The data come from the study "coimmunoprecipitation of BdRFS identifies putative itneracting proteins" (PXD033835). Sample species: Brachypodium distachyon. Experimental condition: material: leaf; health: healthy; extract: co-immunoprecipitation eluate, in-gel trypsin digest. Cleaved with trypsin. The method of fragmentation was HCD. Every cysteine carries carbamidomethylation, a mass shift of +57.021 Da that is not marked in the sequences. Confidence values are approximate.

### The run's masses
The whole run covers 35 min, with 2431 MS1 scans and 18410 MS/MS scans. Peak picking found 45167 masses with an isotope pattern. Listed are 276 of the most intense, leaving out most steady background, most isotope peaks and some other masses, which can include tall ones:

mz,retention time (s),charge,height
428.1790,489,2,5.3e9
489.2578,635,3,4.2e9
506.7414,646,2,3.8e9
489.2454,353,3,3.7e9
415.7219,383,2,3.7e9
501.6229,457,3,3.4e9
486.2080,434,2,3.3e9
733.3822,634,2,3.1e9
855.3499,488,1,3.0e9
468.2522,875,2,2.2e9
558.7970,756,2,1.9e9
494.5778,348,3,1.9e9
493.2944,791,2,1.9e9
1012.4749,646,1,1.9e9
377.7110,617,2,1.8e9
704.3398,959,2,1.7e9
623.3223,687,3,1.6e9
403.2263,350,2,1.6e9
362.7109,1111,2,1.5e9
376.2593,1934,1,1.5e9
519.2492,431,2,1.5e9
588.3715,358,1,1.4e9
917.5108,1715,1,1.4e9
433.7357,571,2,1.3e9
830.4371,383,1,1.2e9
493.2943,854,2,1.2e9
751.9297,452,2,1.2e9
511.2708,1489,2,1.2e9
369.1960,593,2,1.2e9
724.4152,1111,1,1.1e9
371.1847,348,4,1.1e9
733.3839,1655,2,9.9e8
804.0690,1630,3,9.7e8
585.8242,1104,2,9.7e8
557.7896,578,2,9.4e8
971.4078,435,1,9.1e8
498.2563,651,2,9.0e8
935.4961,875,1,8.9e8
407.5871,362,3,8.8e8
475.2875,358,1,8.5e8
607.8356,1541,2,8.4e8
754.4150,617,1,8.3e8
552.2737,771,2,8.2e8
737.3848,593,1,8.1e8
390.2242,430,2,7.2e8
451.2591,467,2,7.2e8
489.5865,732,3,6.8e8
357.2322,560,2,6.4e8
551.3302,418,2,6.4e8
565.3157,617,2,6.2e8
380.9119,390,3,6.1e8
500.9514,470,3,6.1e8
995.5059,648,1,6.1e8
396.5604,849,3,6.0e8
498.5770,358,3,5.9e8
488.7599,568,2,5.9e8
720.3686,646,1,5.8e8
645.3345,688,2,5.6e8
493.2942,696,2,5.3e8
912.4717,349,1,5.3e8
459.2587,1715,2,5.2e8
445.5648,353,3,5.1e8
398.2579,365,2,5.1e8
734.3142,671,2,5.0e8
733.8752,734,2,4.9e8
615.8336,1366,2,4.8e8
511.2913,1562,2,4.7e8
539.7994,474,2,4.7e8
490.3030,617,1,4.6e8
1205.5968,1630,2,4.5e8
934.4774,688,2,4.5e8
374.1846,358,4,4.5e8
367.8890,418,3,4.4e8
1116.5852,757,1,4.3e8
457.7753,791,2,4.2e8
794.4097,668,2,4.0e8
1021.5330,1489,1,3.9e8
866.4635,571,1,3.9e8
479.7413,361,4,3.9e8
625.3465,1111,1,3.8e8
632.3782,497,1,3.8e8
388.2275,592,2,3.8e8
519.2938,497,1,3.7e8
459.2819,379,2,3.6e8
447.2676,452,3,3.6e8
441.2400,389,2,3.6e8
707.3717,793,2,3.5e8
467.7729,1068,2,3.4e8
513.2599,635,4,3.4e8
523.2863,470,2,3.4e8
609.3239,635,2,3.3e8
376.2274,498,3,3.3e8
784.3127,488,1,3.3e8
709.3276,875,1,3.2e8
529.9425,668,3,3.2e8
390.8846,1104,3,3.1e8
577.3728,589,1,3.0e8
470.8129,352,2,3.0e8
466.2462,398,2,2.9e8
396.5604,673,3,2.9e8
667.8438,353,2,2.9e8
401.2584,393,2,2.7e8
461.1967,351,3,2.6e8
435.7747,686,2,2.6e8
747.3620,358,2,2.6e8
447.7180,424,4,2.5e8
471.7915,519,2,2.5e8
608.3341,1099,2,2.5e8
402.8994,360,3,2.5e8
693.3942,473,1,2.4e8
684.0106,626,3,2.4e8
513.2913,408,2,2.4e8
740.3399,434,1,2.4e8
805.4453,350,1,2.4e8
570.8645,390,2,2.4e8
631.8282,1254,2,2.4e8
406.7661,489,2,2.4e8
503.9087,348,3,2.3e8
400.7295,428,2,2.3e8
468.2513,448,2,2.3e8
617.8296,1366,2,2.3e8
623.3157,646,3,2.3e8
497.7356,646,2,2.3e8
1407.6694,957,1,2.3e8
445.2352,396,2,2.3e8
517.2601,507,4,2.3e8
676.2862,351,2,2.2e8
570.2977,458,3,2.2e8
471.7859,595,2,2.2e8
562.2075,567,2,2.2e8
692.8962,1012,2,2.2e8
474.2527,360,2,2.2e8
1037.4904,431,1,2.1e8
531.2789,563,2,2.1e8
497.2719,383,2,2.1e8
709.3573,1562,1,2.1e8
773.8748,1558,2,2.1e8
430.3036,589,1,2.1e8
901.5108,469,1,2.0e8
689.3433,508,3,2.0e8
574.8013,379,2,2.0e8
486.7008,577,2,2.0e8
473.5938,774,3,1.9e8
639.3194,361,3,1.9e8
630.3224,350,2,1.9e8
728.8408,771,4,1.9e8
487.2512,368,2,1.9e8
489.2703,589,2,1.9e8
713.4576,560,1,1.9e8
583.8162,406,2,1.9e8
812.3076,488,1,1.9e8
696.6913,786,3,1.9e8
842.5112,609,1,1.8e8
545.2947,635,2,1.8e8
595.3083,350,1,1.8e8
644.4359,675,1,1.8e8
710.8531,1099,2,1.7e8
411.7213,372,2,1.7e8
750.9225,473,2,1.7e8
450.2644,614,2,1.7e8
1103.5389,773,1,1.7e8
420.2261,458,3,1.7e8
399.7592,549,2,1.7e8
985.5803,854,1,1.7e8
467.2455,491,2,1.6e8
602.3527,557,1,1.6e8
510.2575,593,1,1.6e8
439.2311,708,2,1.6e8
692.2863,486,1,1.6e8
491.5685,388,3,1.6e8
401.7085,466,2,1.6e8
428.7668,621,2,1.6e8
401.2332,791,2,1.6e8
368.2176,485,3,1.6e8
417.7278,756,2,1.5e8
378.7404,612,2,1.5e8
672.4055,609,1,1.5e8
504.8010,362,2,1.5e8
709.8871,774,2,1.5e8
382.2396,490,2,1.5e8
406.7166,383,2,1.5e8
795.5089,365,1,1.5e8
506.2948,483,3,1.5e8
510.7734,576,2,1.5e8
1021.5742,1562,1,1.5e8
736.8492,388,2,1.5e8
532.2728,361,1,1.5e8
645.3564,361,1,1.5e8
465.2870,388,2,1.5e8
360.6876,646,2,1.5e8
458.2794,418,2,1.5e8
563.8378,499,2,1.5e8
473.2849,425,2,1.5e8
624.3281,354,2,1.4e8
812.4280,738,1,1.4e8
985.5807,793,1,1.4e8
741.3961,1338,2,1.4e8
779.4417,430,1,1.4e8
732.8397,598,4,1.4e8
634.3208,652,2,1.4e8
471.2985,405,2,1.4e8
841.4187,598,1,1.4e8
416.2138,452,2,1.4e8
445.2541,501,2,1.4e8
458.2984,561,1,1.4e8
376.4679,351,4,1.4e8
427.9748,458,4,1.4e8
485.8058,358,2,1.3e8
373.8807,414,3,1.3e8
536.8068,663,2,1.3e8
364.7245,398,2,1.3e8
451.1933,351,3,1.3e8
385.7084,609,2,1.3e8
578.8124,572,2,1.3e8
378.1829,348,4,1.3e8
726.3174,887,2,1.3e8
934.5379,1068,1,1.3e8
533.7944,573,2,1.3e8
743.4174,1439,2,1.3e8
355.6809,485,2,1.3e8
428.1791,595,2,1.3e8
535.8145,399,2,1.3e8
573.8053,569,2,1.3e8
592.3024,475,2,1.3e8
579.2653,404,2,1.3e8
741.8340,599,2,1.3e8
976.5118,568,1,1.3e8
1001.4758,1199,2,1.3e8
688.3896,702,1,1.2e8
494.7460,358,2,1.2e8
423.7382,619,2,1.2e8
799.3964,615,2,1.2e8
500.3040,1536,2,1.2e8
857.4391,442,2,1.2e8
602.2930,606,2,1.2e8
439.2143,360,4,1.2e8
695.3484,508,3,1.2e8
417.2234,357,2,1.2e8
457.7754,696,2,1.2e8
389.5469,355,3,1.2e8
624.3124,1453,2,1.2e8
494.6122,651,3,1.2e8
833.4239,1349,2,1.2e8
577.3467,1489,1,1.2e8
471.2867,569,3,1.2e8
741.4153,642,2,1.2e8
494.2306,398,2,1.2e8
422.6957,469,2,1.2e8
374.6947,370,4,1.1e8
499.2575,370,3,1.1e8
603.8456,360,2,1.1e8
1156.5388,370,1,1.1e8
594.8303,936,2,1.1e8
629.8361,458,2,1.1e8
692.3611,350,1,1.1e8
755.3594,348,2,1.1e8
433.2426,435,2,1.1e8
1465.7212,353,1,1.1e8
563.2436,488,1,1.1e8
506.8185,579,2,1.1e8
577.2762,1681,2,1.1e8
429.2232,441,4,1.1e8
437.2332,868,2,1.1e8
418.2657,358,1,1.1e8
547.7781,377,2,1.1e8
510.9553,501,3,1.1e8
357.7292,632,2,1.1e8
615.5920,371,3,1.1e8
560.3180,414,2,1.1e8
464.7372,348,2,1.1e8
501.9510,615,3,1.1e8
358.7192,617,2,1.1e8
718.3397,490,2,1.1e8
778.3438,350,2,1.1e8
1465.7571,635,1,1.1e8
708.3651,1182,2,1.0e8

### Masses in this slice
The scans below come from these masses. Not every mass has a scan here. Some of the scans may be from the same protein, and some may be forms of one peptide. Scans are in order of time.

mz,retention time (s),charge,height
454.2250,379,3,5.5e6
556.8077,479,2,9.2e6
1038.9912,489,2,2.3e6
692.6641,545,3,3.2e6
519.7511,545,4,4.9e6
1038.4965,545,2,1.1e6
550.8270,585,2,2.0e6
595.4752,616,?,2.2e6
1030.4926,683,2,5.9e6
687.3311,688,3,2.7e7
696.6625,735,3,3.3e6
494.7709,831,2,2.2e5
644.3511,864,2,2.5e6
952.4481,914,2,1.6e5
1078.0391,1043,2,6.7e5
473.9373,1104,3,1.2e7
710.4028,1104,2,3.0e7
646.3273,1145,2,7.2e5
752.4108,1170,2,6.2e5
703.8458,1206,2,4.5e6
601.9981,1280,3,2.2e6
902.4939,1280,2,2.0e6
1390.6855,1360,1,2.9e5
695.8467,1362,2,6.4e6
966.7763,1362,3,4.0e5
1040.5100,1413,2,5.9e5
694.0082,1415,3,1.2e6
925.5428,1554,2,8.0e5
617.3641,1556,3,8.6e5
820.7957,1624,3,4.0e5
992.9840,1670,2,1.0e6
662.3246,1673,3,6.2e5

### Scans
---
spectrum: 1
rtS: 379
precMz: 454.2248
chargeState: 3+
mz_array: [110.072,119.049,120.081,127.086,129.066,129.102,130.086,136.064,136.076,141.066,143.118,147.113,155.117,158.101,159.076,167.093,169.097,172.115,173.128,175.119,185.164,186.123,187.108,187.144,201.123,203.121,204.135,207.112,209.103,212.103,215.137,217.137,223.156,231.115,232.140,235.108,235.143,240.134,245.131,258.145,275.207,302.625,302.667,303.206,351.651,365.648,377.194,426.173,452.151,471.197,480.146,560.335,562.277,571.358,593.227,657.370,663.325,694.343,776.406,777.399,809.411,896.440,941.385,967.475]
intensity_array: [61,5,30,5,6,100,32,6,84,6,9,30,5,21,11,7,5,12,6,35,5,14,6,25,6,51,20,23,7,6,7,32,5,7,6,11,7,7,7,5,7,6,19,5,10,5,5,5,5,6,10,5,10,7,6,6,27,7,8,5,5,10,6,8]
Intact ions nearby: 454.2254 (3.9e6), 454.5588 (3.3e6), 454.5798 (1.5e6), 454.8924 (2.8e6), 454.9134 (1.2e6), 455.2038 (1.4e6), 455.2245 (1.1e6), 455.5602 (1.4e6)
Peak identities: 147.113 y1 +K | 275.207 y2 +K | 809.411 y7 | 896.440 y8 +S | 967.475 y9 +A | 231.115 b2 +MV | 129.102 y1-18 | 130.086 y1-17 | 203.121 a2 | 120.081 Imm-F | 136.076 Imm-Y
Peptide: MVYASSNEGFKK
Probability: 90%
Source protein: ADF-H domain-containing protein (LOC100838034, I1GLK1)

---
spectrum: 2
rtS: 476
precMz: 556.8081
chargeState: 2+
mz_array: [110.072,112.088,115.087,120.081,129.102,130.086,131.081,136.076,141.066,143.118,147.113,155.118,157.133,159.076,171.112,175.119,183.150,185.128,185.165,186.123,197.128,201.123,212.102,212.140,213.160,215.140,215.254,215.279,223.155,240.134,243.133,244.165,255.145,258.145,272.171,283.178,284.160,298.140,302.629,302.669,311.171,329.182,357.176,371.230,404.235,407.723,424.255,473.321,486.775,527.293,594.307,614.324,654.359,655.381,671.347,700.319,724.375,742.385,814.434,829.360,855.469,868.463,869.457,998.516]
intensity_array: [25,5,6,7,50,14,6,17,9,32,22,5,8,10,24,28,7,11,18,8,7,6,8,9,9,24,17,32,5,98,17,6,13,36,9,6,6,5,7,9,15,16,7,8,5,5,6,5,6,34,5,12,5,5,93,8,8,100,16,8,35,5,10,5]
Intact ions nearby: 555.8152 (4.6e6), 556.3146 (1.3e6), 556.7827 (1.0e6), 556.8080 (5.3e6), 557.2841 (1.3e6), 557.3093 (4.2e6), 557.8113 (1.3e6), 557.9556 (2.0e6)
Peak identities: 175.119 y1 +R | 272.171 y2 +P | 527.293 y5 +PSA | 614.324 y6 +S | 671.347 y7 +G | 742.385 y8 +A | 855.469 y9 +I | 159.076 b2 +GT | 258.145 b3 +V | 371.230 b4 +I | 255.145 y2-17 | 724.375 y8-18 | 141.066 b2-18 | 240.134 b3-18 | 424.255 b5-18 | 131.081 a2 | 157.133 internal IA-28 | 185.128 internal IA | 185.165 internal VI-28 | 201.123 internal TV | 213.160 internal VI | 329.182 internal IAGS | 112.088 Imm-R-17
Peptide: GTVIAGSPSAPR
Probability: 99%
Source protein: Subtilisin-like protease (LOC100837181, I1IEK4)

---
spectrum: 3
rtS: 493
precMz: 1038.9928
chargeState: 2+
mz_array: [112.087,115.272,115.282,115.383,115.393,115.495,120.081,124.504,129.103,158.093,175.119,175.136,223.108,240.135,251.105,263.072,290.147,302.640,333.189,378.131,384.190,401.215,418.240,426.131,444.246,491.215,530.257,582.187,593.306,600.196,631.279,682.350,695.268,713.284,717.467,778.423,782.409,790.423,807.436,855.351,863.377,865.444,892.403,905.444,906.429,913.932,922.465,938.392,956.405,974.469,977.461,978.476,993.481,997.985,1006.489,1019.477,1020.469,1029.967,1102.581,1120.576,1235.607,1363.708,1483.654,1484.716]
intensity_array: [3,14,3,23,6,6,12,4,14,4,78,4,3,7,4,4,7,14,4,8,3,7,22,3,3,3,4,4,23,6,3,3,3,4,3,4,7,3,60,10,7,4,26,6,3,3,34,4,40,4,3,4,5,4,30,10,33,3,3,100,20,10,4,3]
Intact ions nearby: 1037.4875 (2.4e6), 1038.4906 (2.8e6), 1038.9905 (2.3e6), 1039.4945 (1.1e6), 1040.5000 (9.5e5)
Peak identities: 175.119 y1 +R | 333.189 y3 +SA | 593.306 y5 +PY | 778.423 y7 +GK | 865.444 y8 +S | 1120.576 y11 +PGT | 1235.607 y12 +D | 1363.708 y13 +K | 682.350 y13^2+ | 782.409 y15^2+ +SL | 251.105 b2 +SY | 600.196 b5 +M(ox)DS | 713.284 b6 +L | 956.405 b8 +KD | 1483.654 b14 | 158.093 y1-17 | 1006.489 y10-17 | 1102.581 y11-18 | 582.187 b5-18 | 695.268 b6-18 | 892.403 b8-64 | 938.392 b8-18 | 223.108 a2 | 1029.967 precursor-17^2+ | 263.072 internal M(ox)D | 426.131 internal YM(ox)D | 444.246 internal DSLK | 112.087 Imm-R-17
Peptide: SYM(ox)DSLKDPGTSGKPYSAR at M+1
Probability: 98%
Source protein: Fructose-1,6-bisphosphatase, chloroplastic (LOC100840857, A0A2K2DTT5)

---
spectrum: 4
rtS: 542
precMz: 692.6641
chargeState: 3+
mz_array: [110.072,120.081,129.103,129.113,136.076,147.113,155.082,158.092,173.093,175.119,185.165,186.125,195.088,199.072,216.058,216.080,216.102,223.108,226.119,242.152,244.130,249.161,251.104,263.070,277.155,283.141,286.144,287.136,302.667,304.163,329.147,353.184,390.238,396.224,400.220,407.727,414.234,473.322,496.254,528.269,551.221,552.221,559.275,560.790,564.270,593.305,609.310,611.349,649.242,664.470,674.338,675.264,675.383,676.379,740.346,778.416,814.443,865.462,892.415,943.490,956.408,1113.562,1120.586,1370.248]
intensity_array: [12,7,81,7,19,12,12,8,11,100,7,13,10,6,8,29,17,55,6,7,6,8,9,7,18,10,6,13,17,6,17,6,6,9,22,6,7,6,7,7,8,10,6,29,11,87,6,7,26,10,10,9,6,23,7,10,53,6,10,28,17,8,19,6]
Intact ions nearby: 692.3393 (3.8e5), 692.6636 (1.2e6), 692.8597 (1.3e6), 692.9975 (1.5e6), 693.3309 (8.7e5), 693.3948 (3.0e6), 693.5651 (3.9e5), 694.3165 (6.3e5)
Peak identities: 175.119 y1 +R | 496.254 y4 +YSA | 593.305 y5 +P | 778.416 y7 +GK | 865.462 y8 +S | 1120.586 y11 +PGT | 560.790 y11^2+ | 251.104 b2 +SY | 956.408 b8 | 158.092 y1-17 | 609.310 y12-18^2+ | 223.108 a2 | 129.113 Imm-R | 136.076 Imm-Y
Peptide: SYM(ox)DSLKDPGTSGKPYSAR
Probability: 90%
Source protein: Fructose-1,6-bisphosphatase, chloroplastic (LOC100840857, A0A2K2DTT5)

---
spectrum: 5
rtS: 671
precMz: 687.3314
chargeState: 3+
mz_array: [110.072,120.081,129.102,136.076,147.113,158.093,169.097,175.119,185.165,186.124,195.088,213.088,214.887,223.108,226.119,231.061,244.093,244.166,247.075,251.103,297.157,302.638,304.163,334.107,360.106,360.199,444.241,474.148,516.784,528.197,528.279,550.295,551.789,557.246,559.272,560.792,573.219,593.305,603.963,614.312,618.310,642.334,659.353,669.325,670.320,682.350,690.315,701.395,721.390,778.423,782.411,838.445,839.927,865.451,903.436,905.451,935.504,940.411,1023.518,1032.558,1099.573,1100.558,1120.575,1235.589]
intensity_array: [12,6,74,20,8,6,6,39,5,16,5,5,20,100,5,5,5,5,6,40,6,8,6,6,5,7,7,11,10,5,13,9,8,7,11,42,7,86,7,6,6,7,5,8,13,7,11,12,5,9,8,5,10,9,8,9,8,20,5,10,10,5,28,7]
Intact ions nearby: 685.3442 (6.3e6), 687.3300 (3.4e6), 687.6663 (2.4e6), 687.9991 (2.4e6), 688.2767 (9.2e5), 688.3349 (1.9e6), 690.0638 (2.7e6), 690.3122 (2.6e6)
Compared with scan 4, this peptide measures about 16.00 Da lighter. The peaks in common include that scan's b2, y1, y5, y7, y8, y11 and y11^2+. Shifted by that mass: that scan's b8 to 940.411.
Peak identities: 175.119 y1 +R | 593.305 y5 | 297.157 y5^2+ | 721.390 y6 +K | 778.423 y7 +G | 865.451 y8 +S | 1023.518 y10 +GT | 1120.575 y11 +P | 560.792 y11^2+ | 1235.589 y12 +D | 618.310 y12^2+ | 682.350 y13^2+ +K | 782.411 y15^2+ +SL | 839.927 y16^2+ +D | 905.451 y17^2+ +M | 603.963 y17^3+ | 251.103 b2 +SY | 940.411 b8 | 158.093 y1-17 | 551.789 y11-18^2+ | 223.108 a2 | 186.124 internal GK | 213.088 internal DP | 247.075 internal MD | 334.107 internal MDS | 528.279 internal PGTSGK | 136.076 Imm-Y
Peptide: SYMDSLKDPGTSGKPYSAR
Probability: 99%
Source protein: Fructose-1,6-bisphosphatase, chloroplastic (LOC100840857, A0A2K2DTT5)

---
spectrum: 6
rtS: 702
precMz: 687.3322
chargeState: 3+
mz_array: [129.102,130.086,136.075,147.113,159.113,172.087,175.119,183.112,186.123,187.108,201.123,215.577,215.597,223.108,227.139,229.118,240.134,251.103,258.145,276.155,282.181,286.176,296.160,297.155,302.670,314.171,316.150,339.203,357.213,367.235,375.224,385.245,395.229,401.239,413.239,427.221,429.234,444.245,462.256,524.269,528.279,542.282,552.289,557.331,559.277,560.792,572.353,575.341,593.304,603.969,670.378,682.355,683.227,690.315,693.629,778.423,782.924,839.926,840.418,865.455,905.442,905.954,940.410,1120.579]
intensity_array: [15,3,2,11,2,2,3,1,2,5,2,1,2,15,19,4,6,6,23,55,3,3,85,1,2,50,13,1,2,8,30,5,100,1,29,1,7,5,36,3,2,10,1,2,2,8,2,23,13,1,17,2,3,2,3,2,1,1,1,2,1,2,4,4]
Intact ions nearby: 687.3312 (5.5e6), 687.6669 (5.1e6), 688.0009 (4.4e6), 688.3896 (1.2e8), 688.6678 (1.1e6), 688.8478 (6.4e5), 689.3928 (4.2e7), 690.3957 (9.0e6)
The same precursor as scan 5. The peaks in common include that scan's y7, y8, y11, y11^2+, y13^2+, y16^2+, y17^2+ and y17^3+.
Peak identities: 175.119 y1 +R | 593.304 y5 | 297.155 y5^2+ | 778.423 y7 +GK | 865.455 y8 +S | 1120.579 y11 +PGT | 560.792 y11^2+ | 682.355 y13^2+ +KD | 839.926 y16^2+ +DSL | 905.442 y17^2+ +M | 603.969 y17^3+ | 251.103 b2 +SY | 940.410 b8 | 223.108 a2 | 136.075 Imm-Y
Peptide: SYMDSLKDPGTSGKPYSAR
Probability: 90%
Source protein: Fructose-1,6-bisphosphatase, chloroplastic (LOC100840857, A0A2K2DTT5)

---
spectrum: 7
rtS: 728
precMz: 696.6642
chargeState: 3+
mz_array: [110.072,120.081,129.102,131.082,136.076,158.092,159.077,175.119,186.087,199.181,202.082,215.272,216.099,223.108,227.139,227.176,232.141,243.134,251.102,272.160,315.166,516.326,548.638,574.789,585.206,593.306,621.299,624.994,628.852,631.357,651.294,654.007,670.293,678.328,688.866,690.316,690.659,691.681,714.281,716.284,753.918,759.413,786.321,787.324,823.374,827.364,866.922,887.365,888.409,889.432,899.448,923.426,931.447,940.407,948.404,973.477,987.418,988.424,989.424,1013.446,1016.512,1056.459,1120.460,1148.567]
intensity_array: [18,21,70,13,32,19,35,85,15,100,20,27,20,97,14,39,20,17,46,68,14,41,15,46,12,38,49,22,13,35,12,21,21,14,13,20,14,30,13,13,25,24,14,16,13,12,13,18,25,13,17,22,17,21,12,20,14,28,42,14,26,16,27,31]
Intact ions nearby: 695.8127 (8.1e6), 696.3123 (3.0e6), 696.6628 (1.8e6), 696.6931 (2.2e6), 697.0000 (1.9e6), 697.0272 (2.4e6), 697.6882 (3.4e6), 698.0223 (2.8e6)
Peak identities: 175.119 y1 +R | 621.299 y5 | 1148.567 y11 | 574.789 y11^2+ | 251.102 b2 +SY | 940.407 b8 | 670.293 b13^2+ | 158.092 y1-17 | 223.108 a2 | 690.659 precursor-18^3+ | 136.076 Imm-Y
Peptide: SYMDSLKDPGTSGKPYS(fo)AR
Probability: 25%
Also possible: SYMDSLKDPGTS(fo)GKPYSAR - 5%; something unlisted - 70%
Source protein: Fructose-1,6-bisphosphatase, chloroplastic (LOC100840857, A0A2K2DTT5), if the peptide is right

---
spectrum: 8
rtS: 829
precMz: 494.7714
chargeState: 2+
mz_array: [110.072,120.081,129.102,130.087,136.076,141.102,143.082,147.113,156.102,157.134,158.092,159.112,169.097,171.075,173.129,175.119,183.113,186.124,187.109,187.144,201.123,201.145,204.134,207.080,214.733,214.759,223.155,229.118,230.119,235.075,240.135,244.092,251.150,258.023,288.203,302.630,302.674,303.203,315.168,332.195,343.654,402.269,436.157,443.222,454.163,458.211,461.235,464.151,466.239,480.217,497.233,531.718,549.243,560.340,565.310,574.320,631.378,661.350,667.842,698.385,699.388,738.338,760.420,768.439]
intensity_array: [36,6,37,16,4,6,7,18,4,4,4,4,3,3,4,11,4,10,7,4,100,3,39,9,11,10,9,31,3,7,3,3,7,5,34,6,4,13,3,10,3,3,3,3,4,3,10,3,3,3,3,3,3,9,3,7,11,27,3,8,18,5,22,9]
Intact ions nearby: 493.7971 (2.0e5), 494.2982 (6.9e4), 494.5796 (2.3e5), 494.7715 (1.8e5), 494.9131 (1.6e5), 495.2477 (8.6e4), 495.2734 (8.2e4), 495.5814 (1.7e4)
Peak identities: 147.113 y1 +K | 332.195 y3 +NA | 461.235 y4 +E | 574.320 y5 +I | 661.350 y6 +S | 760.420 y7 +V | 229.118 b2 +DI | 129.102 y1-18 | 130.087 y1-17 | 315.168 y3-17 | 443.222 y4-18 | 201.123 a2 | 230.119 b2 M+1
Peptide: DIVSIENAK
Probability: 99%
Source protein: D-cysteine desulfhydrase (LOC100825308, I1IEP8)
Probably mixed in: M(ox)SGGDHIHAGTVVGK (3+, m/z 494.58): 204.134 y2 | 235.075 b2 | 303.203 y3 | 402.269 y4 | 560.340 y6 | 631.378 y7 | 768.439 y8

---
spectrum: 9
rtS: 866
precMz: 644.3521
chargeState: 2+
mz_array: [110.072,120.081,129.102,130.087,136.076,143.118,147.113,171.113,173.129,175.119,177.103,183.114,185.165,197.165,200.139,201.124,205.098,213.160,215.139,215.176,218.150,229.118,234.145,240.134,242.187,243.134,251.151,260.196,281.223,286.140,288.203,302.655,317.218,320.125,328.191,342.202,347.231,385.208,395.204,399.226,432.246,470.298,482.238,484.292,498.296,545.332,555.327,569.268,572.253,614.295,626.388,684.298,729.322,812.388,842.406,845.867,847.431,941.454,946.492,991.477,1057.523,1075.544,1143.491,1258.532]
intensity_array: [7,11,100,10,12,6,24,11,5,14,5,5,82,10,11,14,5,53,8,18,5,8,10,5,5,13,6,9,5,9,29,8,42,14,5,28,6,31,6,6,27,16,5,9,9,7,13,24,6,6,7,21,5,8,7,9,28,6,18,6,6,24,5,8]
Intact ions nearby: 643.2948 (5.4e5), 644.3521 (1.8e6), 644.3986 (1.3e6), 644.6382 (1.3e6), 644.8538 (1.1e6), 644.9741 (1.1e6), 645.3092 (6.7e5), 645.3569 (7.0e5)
Peak identities: 147.113 y1 +K | 234.145 y2 +S | 347.231 y3 +L | 484.292 y4 +H | 555.327 y5 +A | 847.431 y7 +YE | 946.492 y8 +V | 1075.544 y9 +E | 213.160 b2 +VL | 342.202 b3 +E | 129.102 y1-18 | 130.087 y1-17 | 1057.523 y9-18 | 185.165 a2 | 110.072 Imm-H | 136.076 Imm-Y
Peptide: VLEVYEAHLSK
Probability: 99%
Source protein: glutathione transferase (LOC100841218, I1HFD6)

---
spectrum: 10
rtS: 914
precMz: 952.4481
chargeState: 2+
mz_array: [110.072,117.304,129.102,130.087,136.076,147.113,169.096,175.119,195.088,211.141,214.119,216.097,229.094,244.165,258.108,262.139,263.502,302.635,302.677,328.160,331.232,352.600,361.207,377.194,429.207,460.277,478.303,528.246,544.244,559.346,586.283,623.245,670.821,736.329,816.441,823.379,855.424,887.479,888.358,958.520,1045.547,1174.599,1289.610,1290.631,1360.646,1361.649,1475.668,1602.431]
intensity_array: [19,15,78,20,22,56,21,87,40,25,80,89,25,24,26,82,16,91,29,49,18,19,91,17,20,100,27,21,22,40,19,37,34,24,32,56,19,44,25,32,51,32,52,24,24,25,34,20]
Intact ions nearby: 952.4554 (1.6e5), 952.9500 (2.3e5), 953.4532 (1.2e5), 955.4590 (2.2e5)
Peak identities: 147.113 y1 +K | 262.139 y2 +D | 361.207 y3 +V | 460.277 y4 +V | 559.346 y5 +V | 816.441 y7 +EQ | 887.479 y8 +A | 958.520 y9 +A | 1045.547 y10 +S | 1174.599 y11 +E | 1289.610 y12 +D | 1360.646 y13 +A | 1475.668 y14 +D | 214.119 b2 +VN | 328.160 b3 +N | 429.207 b4 +T | 544.244 b5 +D | 129.102 y1-18 | 130.087 y1-17 | 216.097 internal NT | 229.094 internal NN | 258.108 internal EQ | 1361.649 y13 M+1
Peptide: VNNTDADESAAEQVVVDK
Probability: 99%
Source protein: ADF-H domain-containing protein (LOC100838034, I1GLK1)

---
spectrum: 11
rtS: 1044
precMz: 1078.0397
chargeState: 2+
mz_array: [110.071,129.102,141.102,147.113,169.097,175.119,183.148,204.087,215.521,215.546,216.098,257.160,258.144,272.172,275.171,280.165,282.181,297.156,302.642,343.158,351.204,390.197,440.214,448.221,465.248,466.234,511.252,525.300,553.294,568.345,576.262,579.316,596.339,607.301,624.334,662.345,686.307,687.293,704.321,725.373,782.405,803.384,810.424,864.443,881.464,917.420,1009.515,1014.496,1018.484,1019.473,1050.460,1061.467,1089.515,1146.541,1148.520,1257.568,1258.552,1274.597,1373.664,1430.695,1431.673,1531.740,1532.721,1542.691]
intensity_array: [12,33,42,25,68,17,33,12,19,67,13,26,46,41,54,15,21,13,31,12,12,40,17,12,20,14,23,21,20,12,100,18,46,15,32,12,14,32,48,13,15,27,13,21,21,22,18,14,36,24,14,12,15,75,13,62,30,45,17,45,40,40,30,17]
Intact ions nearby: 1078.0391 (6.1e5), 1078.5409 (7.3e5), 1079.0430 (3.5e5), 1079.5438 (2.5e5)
Peak identities: 147.113 y1 +K | 275.171 y2 +Q | 390.197 y3 +D | 576.262 y5 +GE | 704.321 y6 +Q | 803.384 y7 +V | 917.420 y8 +N | 1018.484 y9 +T | 1089.515 y10 +A | 1146.541 y11 +G | 1274.597 y12 +Q | 1373.664 y13 +V | 1430.695 y14 +G | 1531.740 y15 +T | 169.097 b2 +AP | 282.181 b3 +I | 511.252 b5 +S(fo)N | 624.334 b6 +L | 725.373 b7 +T | 782.405 b8 +G | 881.464 b9 +V | 129.102 y1-18 | 257.160 y2-18 | 258.144 y2-17 | 686.307 y6-18 | 687.293 y6-17 | 1257.568 y12-17 | 607.301 b6-17 | 864.443 b9-17 | 141.102 a2 | 596.339 a6 | 216.098 internal TN | 343.158 internal IS(fo)N | 440.214 internal PIS(fo)N | 553.294 internal PIS(fo)NL
Peptide: APIS(fo)NLTGVQGATNVQGEDQK
Probability: 45%
Also possible: APISNLT(fo)GVQGATNVQGEDQK - 25%; something unlisted - 30%
Source protein: Fructose-1,6-bisphosphatase, chloroplastic (LOC100840857, A0A2K2DTT5), if the peptide is right

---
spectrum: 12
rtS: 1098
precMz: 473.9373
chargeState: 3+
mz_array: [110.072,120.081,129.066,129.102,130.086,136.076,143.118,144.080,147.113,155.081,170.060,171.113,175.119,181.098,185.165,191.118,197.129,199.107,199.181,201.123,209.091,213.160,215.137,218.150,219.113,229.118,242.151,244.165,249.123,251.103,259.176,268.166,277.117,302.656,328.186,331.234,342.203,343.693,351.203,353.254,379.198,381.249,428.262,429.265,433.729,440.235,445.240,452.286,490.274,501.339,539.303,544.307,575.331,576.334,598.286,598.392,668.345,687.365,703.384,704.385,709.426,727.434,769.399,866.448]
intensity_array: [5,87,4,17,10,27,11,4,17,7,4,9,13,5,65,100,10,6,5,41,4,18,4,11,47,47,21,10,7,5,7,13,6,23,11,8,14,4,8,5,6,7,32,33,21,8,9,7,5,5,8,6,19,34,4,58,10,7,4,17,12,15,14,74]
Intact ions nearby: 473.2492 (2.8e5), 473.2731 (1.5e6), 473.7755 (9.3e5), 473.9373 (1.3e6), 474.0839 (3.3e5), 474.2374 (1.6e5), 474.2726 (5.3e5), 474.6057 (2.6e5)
Peak identities: 175.119 y1 +R | 440.235 y3 +HQ | 539.303 y4 +V | 668.345 y5 +E | 769.399 y6 +T | 866.448 y7 +P | 433.729 y7^2+ | 490.274 y8^2+ +I | 213.160 b2 +VL | 328.186 b3 +D | 185.165 a2 | 342.203 internal LDI | 110.072 Imm-H
Peptide: VLDIIPTEVHQR
Probability: 99%
Source protein: Fructose-1,6-bisphosphatase, chloroplastic (LOC100840857, A0A2K2DTT5)

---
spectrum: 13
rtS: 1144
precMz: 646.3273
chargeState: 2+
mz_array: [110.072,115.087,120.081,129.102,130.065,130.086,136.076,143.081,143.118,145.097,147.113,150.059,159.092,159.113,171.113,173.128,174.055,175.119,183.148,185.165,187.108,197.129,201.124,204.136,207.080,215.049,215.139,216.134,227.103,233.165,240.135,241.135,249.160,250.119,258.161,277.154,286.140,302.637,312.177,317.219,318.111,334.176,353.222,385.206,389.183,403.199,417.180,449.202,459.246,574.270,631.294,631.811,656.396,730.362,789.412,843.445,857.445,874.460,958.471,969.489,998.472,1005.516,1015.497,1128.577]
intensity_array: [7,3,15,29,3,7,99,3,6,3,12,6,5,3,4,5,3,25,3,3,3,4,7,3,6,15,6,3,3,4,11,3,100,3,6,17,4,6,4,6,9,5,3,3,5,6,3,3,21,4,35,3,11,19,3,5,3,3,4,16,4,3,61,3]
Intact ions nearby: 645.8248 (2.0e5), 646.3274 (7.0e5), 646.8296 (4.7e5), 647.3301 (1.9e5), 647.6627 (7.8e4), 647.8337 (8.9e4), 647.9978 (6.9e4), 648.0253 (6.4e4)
Peak identities: 175.119 y1 +R | 312.177 y2 +H | 459.246 y3 +F | 574.270 y4 +D | 631.294 y5 +G | 730.362 y6 +V | 843.445 y7 +L | 958.471 y8 +S(fo) | 1015.497 y9 +G | 1128.577 y10 +I | 277.154 b2 +YI | 334.176 b3 +G | 449.202 b4 +S(fo) | 998.472 y9-17 | 249.160 a2 | 143.118 internal IG-28 | 171.113 internal IG | 286.140 internal IGS(fo) | 385.206 internal GS(fo)LV | 110.072 Imm-H | 120.081 Imm-F | 136.076 Imm-Y
Peptide: YIGS(fo)LVGDFHR
Probability: 90%
Source protein: Fructose-1,6-bisphosphatase, chloroplastic (LOC100840857, A0A2K2DTT5)

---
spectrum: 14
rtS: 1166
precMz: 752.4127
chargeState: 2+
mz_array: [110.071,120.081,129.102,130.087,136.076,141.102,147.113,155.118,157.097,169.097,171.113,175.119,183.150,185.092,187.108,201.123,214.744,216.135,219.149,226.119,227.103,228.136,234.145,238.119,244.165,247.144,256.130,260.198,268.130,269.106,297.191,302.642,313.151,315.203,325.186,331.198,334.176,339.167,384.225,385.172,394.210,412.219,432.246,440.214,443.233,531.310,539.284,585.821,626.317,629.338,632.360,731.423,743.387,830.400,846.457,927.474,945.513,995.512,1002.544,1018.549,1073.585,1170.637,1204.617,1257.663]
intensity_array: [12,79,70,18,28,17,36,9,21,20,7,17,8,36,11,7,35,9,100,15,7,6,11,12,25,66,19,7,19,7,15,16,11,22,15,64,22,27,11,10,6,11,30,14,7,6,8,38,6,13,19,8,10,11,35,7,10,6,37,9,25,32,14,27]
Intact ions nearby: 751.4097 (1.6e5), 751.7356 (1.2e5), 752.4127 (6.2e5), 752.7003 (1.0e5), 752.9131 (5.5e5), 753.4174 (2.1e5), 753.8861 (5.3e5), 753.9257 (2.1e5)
Peak identities: 147.113 y1 +K | 234.145 y2 +S | 331.198 y3 +P | 432.246 y4 +T | 531.310 y5 +V | 632.360 y6 +T | 731.423 y7 +V | 846.457 y8 +D | 1002.544 y10 +GV | 1073.585 y11 +A | 1170.637 y12 +P | 585.821 y12^2+ | 1257.663 y13 +S | 629.338 y13^2+ | 247.144 b2 +FV | 334.176 b3 +S | 129.102 y1-18 | 130.087 y1-17 | 216.135 y2-18 | 219.149 a2 | 141.102 internal PA-28 | 157.097 internal GV | 169.097 internal PA | 185.092 internal SP | 187.108 internal VS | 201.123 internal VT | 226.119 internal PAG | 228.136 internal AGV | 238.119 internal SPA-18 | 256.130 internal SPA | 313.151 internal SPAG | 325.186 internal PAGV | 440.214 internal PAGVD | 539.284 internal PAGVDV | 120.081 Imm-F
Peptide: FVSPAGVDVTVTPSK
Probability: 99%
Source protein: Subtilisin-like protease (LOC100837181, I1IEK4)

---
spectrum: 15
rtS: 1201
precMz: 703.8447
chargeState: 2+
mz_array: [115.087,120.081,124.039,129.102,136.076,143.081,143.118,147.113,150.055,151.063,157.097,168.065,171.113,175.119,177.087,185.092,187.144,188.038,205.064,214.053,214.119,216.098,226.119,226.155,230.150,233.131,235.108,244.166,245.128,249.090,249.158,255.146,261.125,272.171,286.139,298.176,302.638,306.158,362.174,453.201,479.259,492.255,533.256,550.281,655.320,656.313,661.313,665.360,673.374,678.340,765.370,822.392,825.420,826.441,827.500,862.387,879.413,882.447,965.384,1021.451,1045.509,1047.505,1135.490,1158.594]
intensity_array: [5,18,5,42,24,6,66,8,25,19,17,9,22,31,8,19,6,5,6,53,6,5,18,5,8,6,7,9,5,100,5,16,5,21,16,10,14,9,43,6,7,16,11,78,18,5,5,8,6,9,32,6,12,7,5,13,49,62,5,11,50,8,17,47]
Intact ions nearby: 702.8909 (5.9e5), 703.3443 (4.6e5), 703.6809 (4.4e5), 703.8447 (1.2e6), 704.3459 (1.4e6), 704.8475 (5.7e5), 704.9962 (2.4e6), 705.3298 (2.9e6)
Peak identities: 175.119 y1 +R | 272.171 y2 +P | 492.255 y4 +GY | 655.320 y5 +Y | 825.420 y7 +GI | 882.447 y8 +G | 1045.509 y9 +Y | 1158.594 y10 +L | 249.090 b2 +TM(ox) | 362.174 b3 +L | 255.146 y2-17 | 185.092 b2-64 | 298.176 b3-64 | 136.076 Imm-Y
Peptide: TM(ox)LYGGIYGYPR
Probability: 99%
Source protein: Fructose-1,6-bisphosphatase, chloroplastic (LOC100840857, A0A2K2DTT5)

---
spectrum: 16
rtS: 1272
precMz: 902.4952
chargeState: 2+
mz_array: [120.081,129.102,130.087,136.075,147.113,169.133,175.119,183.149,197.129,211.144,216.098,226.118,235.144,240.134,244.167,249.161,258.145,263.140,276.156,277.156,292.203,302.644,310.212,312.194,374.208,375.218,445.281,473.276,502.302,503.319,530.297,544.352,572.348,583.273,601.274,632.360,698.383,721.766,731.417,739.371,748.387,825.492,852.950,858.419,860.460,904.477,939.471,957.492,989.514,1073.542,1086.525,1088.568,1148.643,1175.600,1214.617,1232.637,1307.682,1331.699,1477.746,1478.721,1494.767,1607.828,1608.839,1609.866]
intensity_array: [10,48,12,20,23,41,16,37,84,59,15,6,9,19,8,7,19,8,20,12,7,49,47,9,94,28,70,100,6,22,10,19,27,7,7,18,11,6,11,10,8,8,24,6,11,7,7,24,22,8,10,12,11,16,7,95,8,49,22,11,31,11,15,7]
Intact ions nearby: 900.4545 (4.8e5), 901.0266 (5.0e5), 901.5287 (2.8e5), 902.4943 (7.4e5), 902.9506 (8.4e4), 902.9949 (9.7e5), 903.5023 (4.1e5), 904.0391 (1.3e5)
Peak identities: 147.113 y1 +K | 276.156 y2 +E | 375.218 y3 +V | 503.319 y4 +K | 632.360 y5 +E | 731.417 y6 +V | 860.460 y7 +E | 989.514 y8 +E | 1088.568 y9 +V | 1175.600 y10 +S | 1232.637 y11 +G | 1331.699 y12 +V | 1494.767 y13 +Y | 1607.828 y14 +L | 852.950 y15^2+ +P | 197.129 b2 +VP | 310.212 b3 +L | 473.276 b4 +Y | 572.348 b5 +V | 1073.542 b10 | 129.102 y1-18 | 130.087 y1-17 | 258.145 y2-18 | 1214.617 y11-18 | 1477.746 y13-17 | 739.371 y13-17^2+ | 292.203 b3-18 | 698.383 b7-18 | 169.133 a2 | 445.281 a4 | 544.352 a5 | 183.149 internal PL-28 | 211.144 internal PL | 235.144 internal YV-28 | 249.161 internal LY-28 | 263.140 internal YV | 277.156 internal LY | 374.208 internal PLY | 530.297 internal PLYVG | 136.075 Imm-Y | 1608.839 y14 M+1
Peptide: VPLYVGSVEEVEKVEK
Probability: 99%
Source protein: Fructose-1,6-bisphosphatase, chloroplastic (LOC100840857, A0A2K2DTT5)

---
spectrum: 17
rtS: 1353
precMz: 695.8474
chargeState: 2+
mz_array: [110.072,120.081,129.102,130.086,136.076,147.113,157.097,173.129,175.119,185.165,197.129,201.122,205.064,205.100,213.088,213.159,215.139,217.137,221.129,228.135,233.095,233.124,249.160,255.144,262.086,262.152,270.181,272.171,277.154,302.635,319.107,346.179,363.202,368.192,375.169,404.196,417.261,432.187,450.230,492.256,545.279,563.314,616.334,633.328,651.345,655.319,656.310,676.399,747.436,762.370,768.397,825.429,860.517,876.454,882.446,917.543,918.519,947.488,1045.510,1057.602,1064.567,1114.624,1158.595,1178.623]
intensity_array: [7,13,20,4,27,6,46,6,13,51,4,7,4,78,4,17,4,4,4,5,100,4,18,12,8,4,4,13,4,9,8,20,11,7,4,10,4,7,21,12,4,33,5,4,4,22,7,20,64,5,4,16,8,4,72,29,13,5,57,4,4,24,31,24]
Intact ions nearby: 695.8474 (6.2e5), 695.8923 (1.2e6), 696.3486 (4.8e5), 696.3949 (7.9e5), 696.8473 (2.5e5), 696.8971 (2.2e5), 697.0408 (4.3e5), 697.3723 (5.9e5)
Relative to scan 15, this peptide measures about 15.99 Da lighter. Shared peaks include scan 15's y1, y2, y4, y5, y7, y8, y9 and y10. Shifted by that mass: that scan's b2 to 233.095, b3 to 346.179.
Peak identities: 175.119 y1 +R | 272.171 y2 +P | 492.256 y4 +GY | 655.319 y5 +Y | 768.397 y6 +I | 825.429 y7 +G | 882.446 y8 +G | 1045.510 y9 +Y | 1158.595 y10 +L | 233.095 b2 +TM | 346.179 b3 +L | 255.144 y2-17 | 205.100 a2 | 228.135 internal GGI | 249.160 internal LY-28 | 277.154 internal LY | 136.076 Imm-Y
Peptide: TMLYGGIYGYPR
Probability: 99%
Source protein: Fructose-1,6-bisphosphatase, chloroplastic (LOC100840857, A0A2K2DTT5)

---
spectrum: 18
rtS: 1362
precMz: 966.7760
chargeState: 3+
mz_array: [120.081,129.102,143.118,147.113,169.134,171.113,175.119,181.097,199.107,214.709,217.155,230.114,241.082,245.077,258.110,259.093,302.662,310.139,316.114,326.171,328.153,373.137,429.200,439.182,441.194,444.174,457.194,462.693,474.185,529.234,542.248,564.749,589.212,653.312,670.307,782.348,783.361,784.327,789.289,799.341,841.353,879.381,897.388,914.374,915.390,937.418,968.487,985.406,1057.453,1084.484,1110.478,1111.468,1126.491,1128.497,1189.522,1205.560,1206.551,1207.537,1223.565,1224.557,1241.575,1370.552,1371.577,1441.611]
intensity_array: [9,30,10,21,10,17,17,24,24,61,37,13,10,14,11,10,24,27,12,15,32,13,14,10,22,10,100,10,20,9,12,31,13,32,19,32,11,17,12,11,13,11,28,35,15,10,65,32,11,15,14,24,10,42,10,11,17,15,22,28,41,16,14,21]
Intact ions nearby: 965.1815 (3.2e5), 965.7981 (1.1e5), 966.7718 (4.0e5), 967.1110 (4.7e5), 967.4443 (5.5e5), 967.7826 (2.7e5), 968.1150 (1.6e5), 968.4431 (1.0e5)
Peak identities: 217.155 y2 +VV | 1057.453 b11 | 1128.497 b12 +A | 1241.575 b13 +L | 1441.611 y13-18 | 1110.478 b12-18 | 1111.468 b12-17 | 1223.565 b13-18 | 1224.557 b13-17
Peptide: VSTGPGDQNSNALPTEEPVEDTQEDAVV
Probability: 60%
Also possible: something unlisted - 40%
Source protein: GrpE protein homolog (LOC100830374, I1IXT2), if the peptide is right

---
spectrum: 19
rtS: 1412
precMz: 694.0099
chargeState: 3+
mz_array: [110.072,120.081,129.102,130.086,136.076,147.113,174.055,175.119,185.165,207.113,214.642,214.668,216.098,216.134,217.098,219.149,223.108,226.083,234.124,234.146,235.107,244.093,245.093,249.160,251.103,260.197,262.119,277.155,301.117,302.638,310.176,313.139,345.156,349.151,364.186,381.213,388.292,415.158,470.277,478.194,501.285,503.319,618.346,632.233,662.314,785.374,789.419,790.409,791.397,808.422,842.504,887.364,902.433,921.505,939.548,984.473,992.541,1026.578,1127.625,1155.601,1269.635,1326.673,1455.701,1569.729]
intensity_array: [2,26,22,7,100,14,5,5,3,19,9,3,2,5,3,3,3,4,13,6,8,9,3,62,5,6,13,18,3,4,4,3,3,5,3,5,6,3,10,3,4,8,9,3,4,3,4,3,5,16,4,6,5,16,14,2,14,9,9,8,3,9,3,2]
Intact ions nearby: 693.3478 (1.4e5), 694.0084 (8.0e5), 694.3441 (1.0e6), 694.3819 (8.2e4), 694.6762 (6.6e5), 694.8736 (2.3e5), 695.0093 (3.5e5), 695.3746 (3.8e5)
Peak identities: 147.113 y1 +K | 260.197 y2 +L | 388.292 y3 +K | 503.319 y4 +D | 618.346 y5 +D | 808.422 y6 +W(kyn) | 921.505 y7 +L | 992.541 y8 +A | 1155.601 y9 +Y | 1326.673 y11 +GN | 1455.701 y12 +E | 785.374 y13^2+ +N | 902.433 y15^2+ +SF | 277.155 b2 +IY | 364.186 b3 +S | 129.102 y1-18 | 130.086 y1-17 | 790.409 y6-18 | 791.397 y6-17 | 249.160 a2 | 207.113 internal SF-28 | 216.098 internal NE-28 | 217.098 internal SF-18 | 223.108 internal YS-28 | 226.083 internal NE-18 | 234.124 internal FN-28 | 235.107 internal SF | 244.093 internal NE | 251.103 internal YS | 262.119 internal FN | 301.117 internal NEG | 349.151 internal SFN | 415.158 internal NEGN | 478.194 internal SFNE | 120.081 Imm-F | 136.076 Imm-Y
Peptide: IYSFNEGNYALW(kyn)DDKLK
Probability: 90%
Source protein: Fructose-1,6-bisphosphatase, chloroplastic (LOC100840857, A0A2K2DTT5)

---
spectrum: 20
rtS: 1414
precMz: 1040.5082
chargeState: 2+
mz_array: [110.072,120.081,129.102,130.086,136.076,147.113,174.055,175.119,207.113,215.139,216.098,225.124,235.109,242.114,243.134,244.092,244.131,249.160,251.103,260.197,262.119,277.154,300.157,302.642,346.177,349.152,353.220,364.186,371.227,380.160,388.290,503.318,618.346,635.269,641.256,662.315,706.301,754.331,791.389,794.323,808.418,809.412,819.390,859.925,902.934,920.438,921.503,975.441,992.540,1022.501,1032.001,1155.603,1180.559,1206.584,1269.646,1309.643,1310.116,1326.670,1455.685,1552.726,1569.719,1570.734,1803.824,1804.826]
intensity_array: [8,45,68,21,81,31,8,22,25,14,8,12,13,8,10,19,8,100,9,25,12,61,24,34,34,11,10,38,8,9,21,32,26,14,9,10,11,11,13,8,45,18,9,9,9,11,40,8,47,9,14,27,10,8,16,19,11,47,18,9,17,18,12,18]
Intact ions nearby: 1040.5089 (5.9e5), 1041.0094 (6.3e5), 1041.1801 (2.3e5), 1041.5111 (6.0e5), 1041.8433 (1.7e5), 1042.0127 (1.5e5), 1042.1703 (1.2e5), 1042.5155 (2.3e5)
Same neutral mass as scan 19, in a different charge state and at about the same time. Recurring here: that scan's y3, y4, y5, y6, y7, y8, y9 and y11.
Peak identities: 147.113 y1 +K | 260.197 y2 +L | 388.290 y3 +K | 503.318 y4 +D | 618.346 y5 +D | 808.418 y6 +W(kyn) | 921.503 y7 +L | 992.540 y8 +A | 1155.603 y9 +Y | 1269.646 y10 +N | 1326.670 y11 +G | 277.154 b2 +IY | 364.186 b3 +S | 129.102 y1-18 | 130.086 y1-17 | 791.389 y6-17 | 1309.643 y11-17 | 1552.726 y13-17 | 975.441 y16-17^2+ | 346.177 b3-18 | 249.160 a2 | 207.113 internal SF-28 | 216.098 internal NE-28 | 235.109 internal SF | 244.092 internal NE | 244.131 internal DK | 251.103 internal YS | 262.119 internal FN | 349.152 internal SFN | 120.081 Imm-F | 136.076 Imm-Y
Peptide: IYSFNEGNYALW(kyn)DDKLK
Probability: 90%
Source protein: Fructose-1,6-bisphosphatase, chloroplastic (LOC100840857, A0A2K2DTT5)

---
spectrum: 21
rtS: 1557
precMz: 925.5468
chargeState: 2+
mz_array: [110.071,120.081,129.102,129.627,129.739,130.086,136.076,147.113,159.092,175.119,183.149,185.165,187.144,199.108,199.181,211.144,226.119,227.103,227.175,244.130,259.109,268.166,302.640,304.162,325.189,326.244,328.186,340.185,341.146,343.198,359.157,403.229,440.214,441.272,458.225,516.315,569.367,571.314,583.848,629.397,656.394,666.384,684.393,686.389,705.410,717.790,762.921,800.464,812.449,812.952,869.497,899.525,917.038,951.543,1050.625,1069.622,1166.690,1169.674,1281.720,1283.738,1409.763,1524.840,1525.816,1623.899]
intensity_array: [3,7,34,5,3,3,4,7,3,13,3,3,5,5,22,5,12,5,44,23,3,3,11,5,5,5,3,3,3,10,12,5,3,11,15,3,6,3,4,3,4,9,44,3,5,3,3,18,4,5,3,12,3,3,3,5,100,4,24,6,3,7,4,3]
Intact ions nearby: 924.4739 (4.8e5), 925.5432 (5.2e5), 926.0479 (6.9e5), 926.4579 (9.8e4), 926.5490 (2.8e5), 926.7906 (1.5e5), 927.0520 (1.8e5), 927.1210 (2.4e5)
Peak identities: 175.119 y1 +R | 304.162 y2 +E | 403.229 y3 +V | 516.315 y4 +L | 629.397 y5 +L | 800.464 y7 +GN | 899.525 y8 +V | 1166.690 y11 +PGL | 583.848 y11^2+ | 1281.720 y12 +D | 705.410 y13^2+ +K | 1524.840 y14 +D | 762.921 y14^2+ | 1623.899 y15 +V | 812.449 y15^2+ | 227.175 b2 +LL | 326.244 b3 +V | 441.272 b4 +D | 569.367 b5 +K | 684.393 b6 +D | 951.543 b9 +PGL | 1050.625 b10 +V | 666.384 b6-18 | 199.181 a2 | 656.394 a6 | 917.038 precursor-17^2+ | 244.130 internal DK | 268.166 internal PGL | 328.186 internal LVD | 343.198 internal VDK | 359.157 internal DKD | 458.225 internal VDKD | 812.952 y15^2+ M+1
Peptide: LLVDKDPGLVGNLLVER
Probability: 99%
Source protein: D-cysteine desulfhydrase (LOC100825308, I1IEP8)

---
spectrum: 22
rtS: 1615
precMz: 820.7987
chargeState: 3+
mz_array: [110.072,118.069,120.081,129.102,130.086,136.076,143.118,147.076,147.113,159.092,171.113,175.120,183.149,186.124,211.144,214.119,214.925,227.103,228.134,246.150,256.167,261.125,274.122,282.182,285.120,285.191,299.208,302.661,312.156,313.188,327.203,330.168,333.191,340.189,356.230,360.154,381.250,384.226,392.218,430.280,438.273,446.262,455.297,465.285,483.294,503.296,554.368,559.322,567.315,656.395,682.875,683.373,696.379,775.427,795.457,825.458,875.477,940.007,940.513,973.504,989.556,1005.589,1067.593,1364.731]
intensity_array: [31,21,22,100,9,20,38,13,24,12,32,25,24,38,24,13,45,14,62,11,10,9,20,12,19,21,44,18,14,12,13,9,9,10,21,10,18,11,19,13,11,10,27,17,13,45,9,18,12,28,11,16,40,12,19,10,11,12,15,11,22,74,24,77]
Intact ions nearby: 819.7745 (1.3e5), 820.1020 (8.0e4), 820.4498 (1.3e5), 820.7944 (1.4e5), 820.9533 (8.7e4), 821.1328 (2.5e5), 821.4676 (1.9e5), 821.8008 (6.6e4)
Peak identities: 175.120 y1 +R | 430.280 y4 +AIA | 559.322 y5 +E | 696.379 y6 +H | 795.457 y7 +V | 1005.589 y9 +PL | 503.296 y9^2+ | 1364.731 y12 +PFD | 682.875 y12^2+ | 775.427 y14^2+ +GK | 875.477 y16^2+ +TV | 940.007 y17^2+ +E | 989.556 y18^2+ +V | 1067.593 y20^2+ +GV | 171.113 b2 +GL | 228.134 b3 +G | 327.203 b4 +V | 384.226 b5 +G | 483.294 b6 +V | 446.262 y8-17^2+ | 465.285 b6-18 | 143.118 a2 | 299.208 a4 | 356.230 a5 | 455.297 a6 | 183.149 internal PL-28 | 186.124 internal GK | 211.144 internal PL | 214.119 internal GVG | 256.167 internal VGV | 285.191 internal VGK | 312.156 internal VET-18 | 313.188 internal GVGV | 330.168 internal VET | 360.154 internal PFD | 110.072 Imm-H | 120.081 Imm-F | 683.373 y12^2+ M+1 | 940.513 y17^2+ M+1
Peptide: GLGVGVVETVGKPFDPLVHEAIAR
Probability: 99%
Source protein: GrpE protein homolog (LOC100830374, I1IXT2)

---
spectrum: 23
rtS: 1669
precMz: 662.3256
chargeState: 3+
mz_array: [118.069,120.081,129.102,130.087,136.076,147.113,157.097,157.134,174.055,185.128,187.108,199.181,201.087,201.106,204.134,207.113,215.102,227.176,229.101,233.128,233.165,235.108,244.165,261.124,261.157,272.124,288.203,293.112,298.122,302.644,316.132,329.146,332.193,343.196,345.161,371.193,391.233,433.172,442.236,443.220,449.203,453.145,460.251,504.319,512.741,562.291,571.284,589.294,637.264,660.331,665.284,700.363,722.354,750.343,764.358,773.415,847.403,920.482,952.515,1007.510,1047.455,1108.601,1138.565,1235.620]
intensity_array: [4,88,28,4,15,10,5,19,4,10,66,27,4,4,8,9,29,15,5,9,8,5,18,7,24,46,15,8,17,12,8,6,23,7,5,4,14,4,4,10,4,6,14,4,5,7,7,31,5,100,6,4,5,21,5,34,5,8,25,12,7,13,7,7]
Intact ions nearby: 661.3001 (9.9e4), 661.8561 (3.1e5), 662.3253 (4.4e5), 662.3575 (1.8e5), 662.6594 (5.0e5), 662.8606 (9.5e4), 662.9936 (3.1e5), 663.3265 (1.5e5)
Peak identities: 147.113 y1 +K | 204.134 y2 +G | 261.157 y3 +G | 332.193 y4 +A | 460.251 y5 +Q | 589.294 y6 +E | 660.331 y7 +A | 773.415 y8 +I | 920.482 y9 +F | 1007.510 y10 +S | 1138.565 y11 +M | 1235.620 y12 +P | 227.176 b2 +LL | 750.343 b6 | 847.403 b7 +P | 129.102 y1-18 | 130.087 y1-17 | 187.108 y2-17 | 443.220 y5-17 | 571.284 y6-18 | 1047.455 b9-18 | 199.181 a2 | 722.354 a6 | 157.134 internal IA-28 | 185.128 internal IA | 201.087 internal AE | 201.106 internal PM-28 | 207.113 internal SF-28 | 229.101 internal PM | 235.108 internal SF | 293.112 internal YE | 298.122 internal PMS-18 | 316.132 internal PMS | 329.146 internal AEQ | 453.145 internal YEC | 120.081 Imm-F | 136.076 Imm-Y
Peptide: LLYECAPMSFIAEQAGGK
Probability: 99%
Source protein: Fructose-1,6-bisphosphatase, chloroplastic (LOC100840857, A0A2K2DTT5)
Probably mixed in: DVGVNSFVLFPK (2+, m/z 661.36): 215.102 b2 | 244.165 y2 | 272.124 b3 | 371.193 b4 | 391.233 y3 | 504.319 y4

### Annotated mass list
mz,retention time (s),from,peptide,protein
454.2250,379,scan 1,MVYASSNEGFKK,ADF-H domain-containing protein (I1GLK1)
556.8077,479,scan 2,GTVIAGSPSAPR,Subtilisin-like protease (I1IEK4)
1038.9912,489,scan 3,SYM(ox)DSLKDPGTSGKPYSAR at M+1,"Fructose-1,6-bisphosphatase, chloroplastic (A0A2K2DTT5)"
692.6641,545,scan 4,SYM(ox)DSLKDPGTSGKPYSAR,"Fructose-1,6-bisphosphatase, chloroplastic (A0A2K2DTT5)"
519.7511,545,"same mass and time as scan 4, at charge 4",SYM(ox)DSLKDPGTSGKPYSAR,"Fructose-1,6-bisphosphatase, chloroplastic (A0A2K2DTT5)"
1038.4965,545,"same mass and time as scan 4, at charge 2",SYM(ox)DSLKDPGTSGKPYSAR,"Fructose-1,6-bisphosphatase, chloroplastic (A0A2K2DTT5)"
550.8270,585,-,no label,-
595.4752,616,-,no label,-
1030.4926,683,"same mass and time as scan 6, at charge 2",SYMDSLKDPGTSGKPYSAR,"Fructose-1,6-bisphosphatase, chloroplastic (A0A2K2DTT5)"
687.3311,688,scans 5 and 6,SYMDSLKDPGTSGKPYSAR,"Fructose-1,6-bisphosphatase, chloroplastic (A0A2K2DTT5)"
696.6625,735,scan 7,SYMDSLKDPGTSGKPYS(fo)AR (only a guess),"Fructose-1,6-bisphosphatase, chloroplastic (A0A2K2DTT5), if the peptide is right"
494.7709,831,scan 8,DIVSIENAK,D-cysteine desulfhydrase (I1IEP8)
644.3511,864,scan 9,VLEVYEAHLSK,glutathione transferase (I1HFD6)
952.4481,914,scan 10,VNNTDADESAAEQVVVDK,ADF-H domain-containing protein (I1GLK1)
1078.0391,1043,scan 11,APIS(fo)NLTGVQGATNVQGEDQK (only a guess),"Fructose-1,6-bisphosphatase, chloroplastic (A0A2K2DTT5), if the peptide is right"
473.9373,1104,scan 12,VLDIIPTEVHQR,"Fructose-1,6-bisphosphatase, chloroplastic (A0A2K2DTT5)"
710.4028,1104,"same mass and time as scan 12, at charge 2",VLDIIPTEVHQR,"Fructose-1,6-bisphosphatase, chloroplastic (A0A2K2DTT5)"
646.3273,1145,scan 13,YIGS(fo)LVGDFHR,"Fructose-1,6-bisphosphatase, chloroplastic (A0A2K2DTT5)"
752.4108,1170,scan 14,FVSPAGVDVTVTPSK,Subtilisin-like protease (I1IEK4)
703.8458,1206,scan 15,TM(ox)LYGGIYGYPR,"Fructose-1,6-bisphosphatase, chloroplastic (A0A2K2DTT5)"
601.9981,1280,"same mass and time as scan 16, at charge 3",VPLYVGSVEEVEKVEK,"Fructose-1,6-bisphosphatase, chloroplastic (A0A2K2DTT5)"
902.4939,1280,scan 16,VPLYVGSVEEVEKVEK,"Fructose-1,6-bisphosphatase, chloroplastic (A0A2K2DTT5)"
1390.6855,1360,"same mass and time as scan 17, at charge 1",TMLYGGIYGYPR,"Fructose-1,6-bisphosphatase, chloroplastic (A0A2K2DTT5)"
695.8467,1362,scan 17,TMLYGGIYGYPR,"Fructose-1,6-bisphosphatase, chloroplastic (A0A2K2DTT5)"
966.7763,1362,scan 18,VSTGPGDQNSNALPTEEPVEDTQEDAVV (uncertain),"GrpE protein homolog (I1IXT2), if the peptide is right"
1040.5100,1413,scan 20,IYSFNEGNYALW(kyn)DDKLK,"Fructose-1,6-bisphosphatase, chloroplastic (A0A2K2DTT5)"
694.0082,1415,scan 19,IYSFNEGNYALW(kyn)DDKLK,"Fructose-1,6-bisphosphatase, chloroplastic (A0A2K2DTT5)"
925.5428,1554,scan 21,LLVDKDPGLVGNLLVER,D-cysteine desulfhydrase (I1IEP8)
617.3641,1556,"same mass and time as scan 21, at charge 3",LLVDKDPGLVGNLLVER,D-cysteine desulfhydrase (I1IEP8)
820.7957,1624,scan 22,GLGVGVVETVGKPFDPLVHEAIAR,GrpE protein homolog (I1IXT2)
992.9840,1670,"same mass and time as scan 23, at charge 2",LLYECAPMSFIAEQAGGK,"Fructose-1,6-bisphosphatase, chloroplastic (A0A2K2DTT5)"
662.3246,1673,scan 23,LLYECAPMSFIAEQAGGK,"Fructose-1,6-bisphosphatase, chloroplastic (A0A2K2DTT5)"

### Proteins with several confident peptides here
- Scans 1 and 10: 2 peptides of ADF-H domain-containing protein (LOC100838034, I1GLK1). These scans cover residues 34-51 and 115-126 of its 153 residues.
- Scans 2 and 14: 2 peptides of Subtilisin-like protease (LOC100837181, I1IEK4). These scans cover residues 485-496 and 707-721 of its 785 residues.
- Scans 3, 4, 5, 6, 12, 13, 15, 16, 17, 19, 20 and 23: 7 peptides of Fructose-1,6-bisphosphatase, chloroplastic (LOC100840857, A0A2K2DTT5). These scans cover residues 345-403, 414-431 and 439-466 of its 469 residues. Scans 7 and 11 may belong here too.
- Scans 8 and 21: 2 peptides of D-cysteine desulfhydrase (LOC100825308, I1IEP8). These scans cover residues 165-181 and 313-321 of its 419 residues.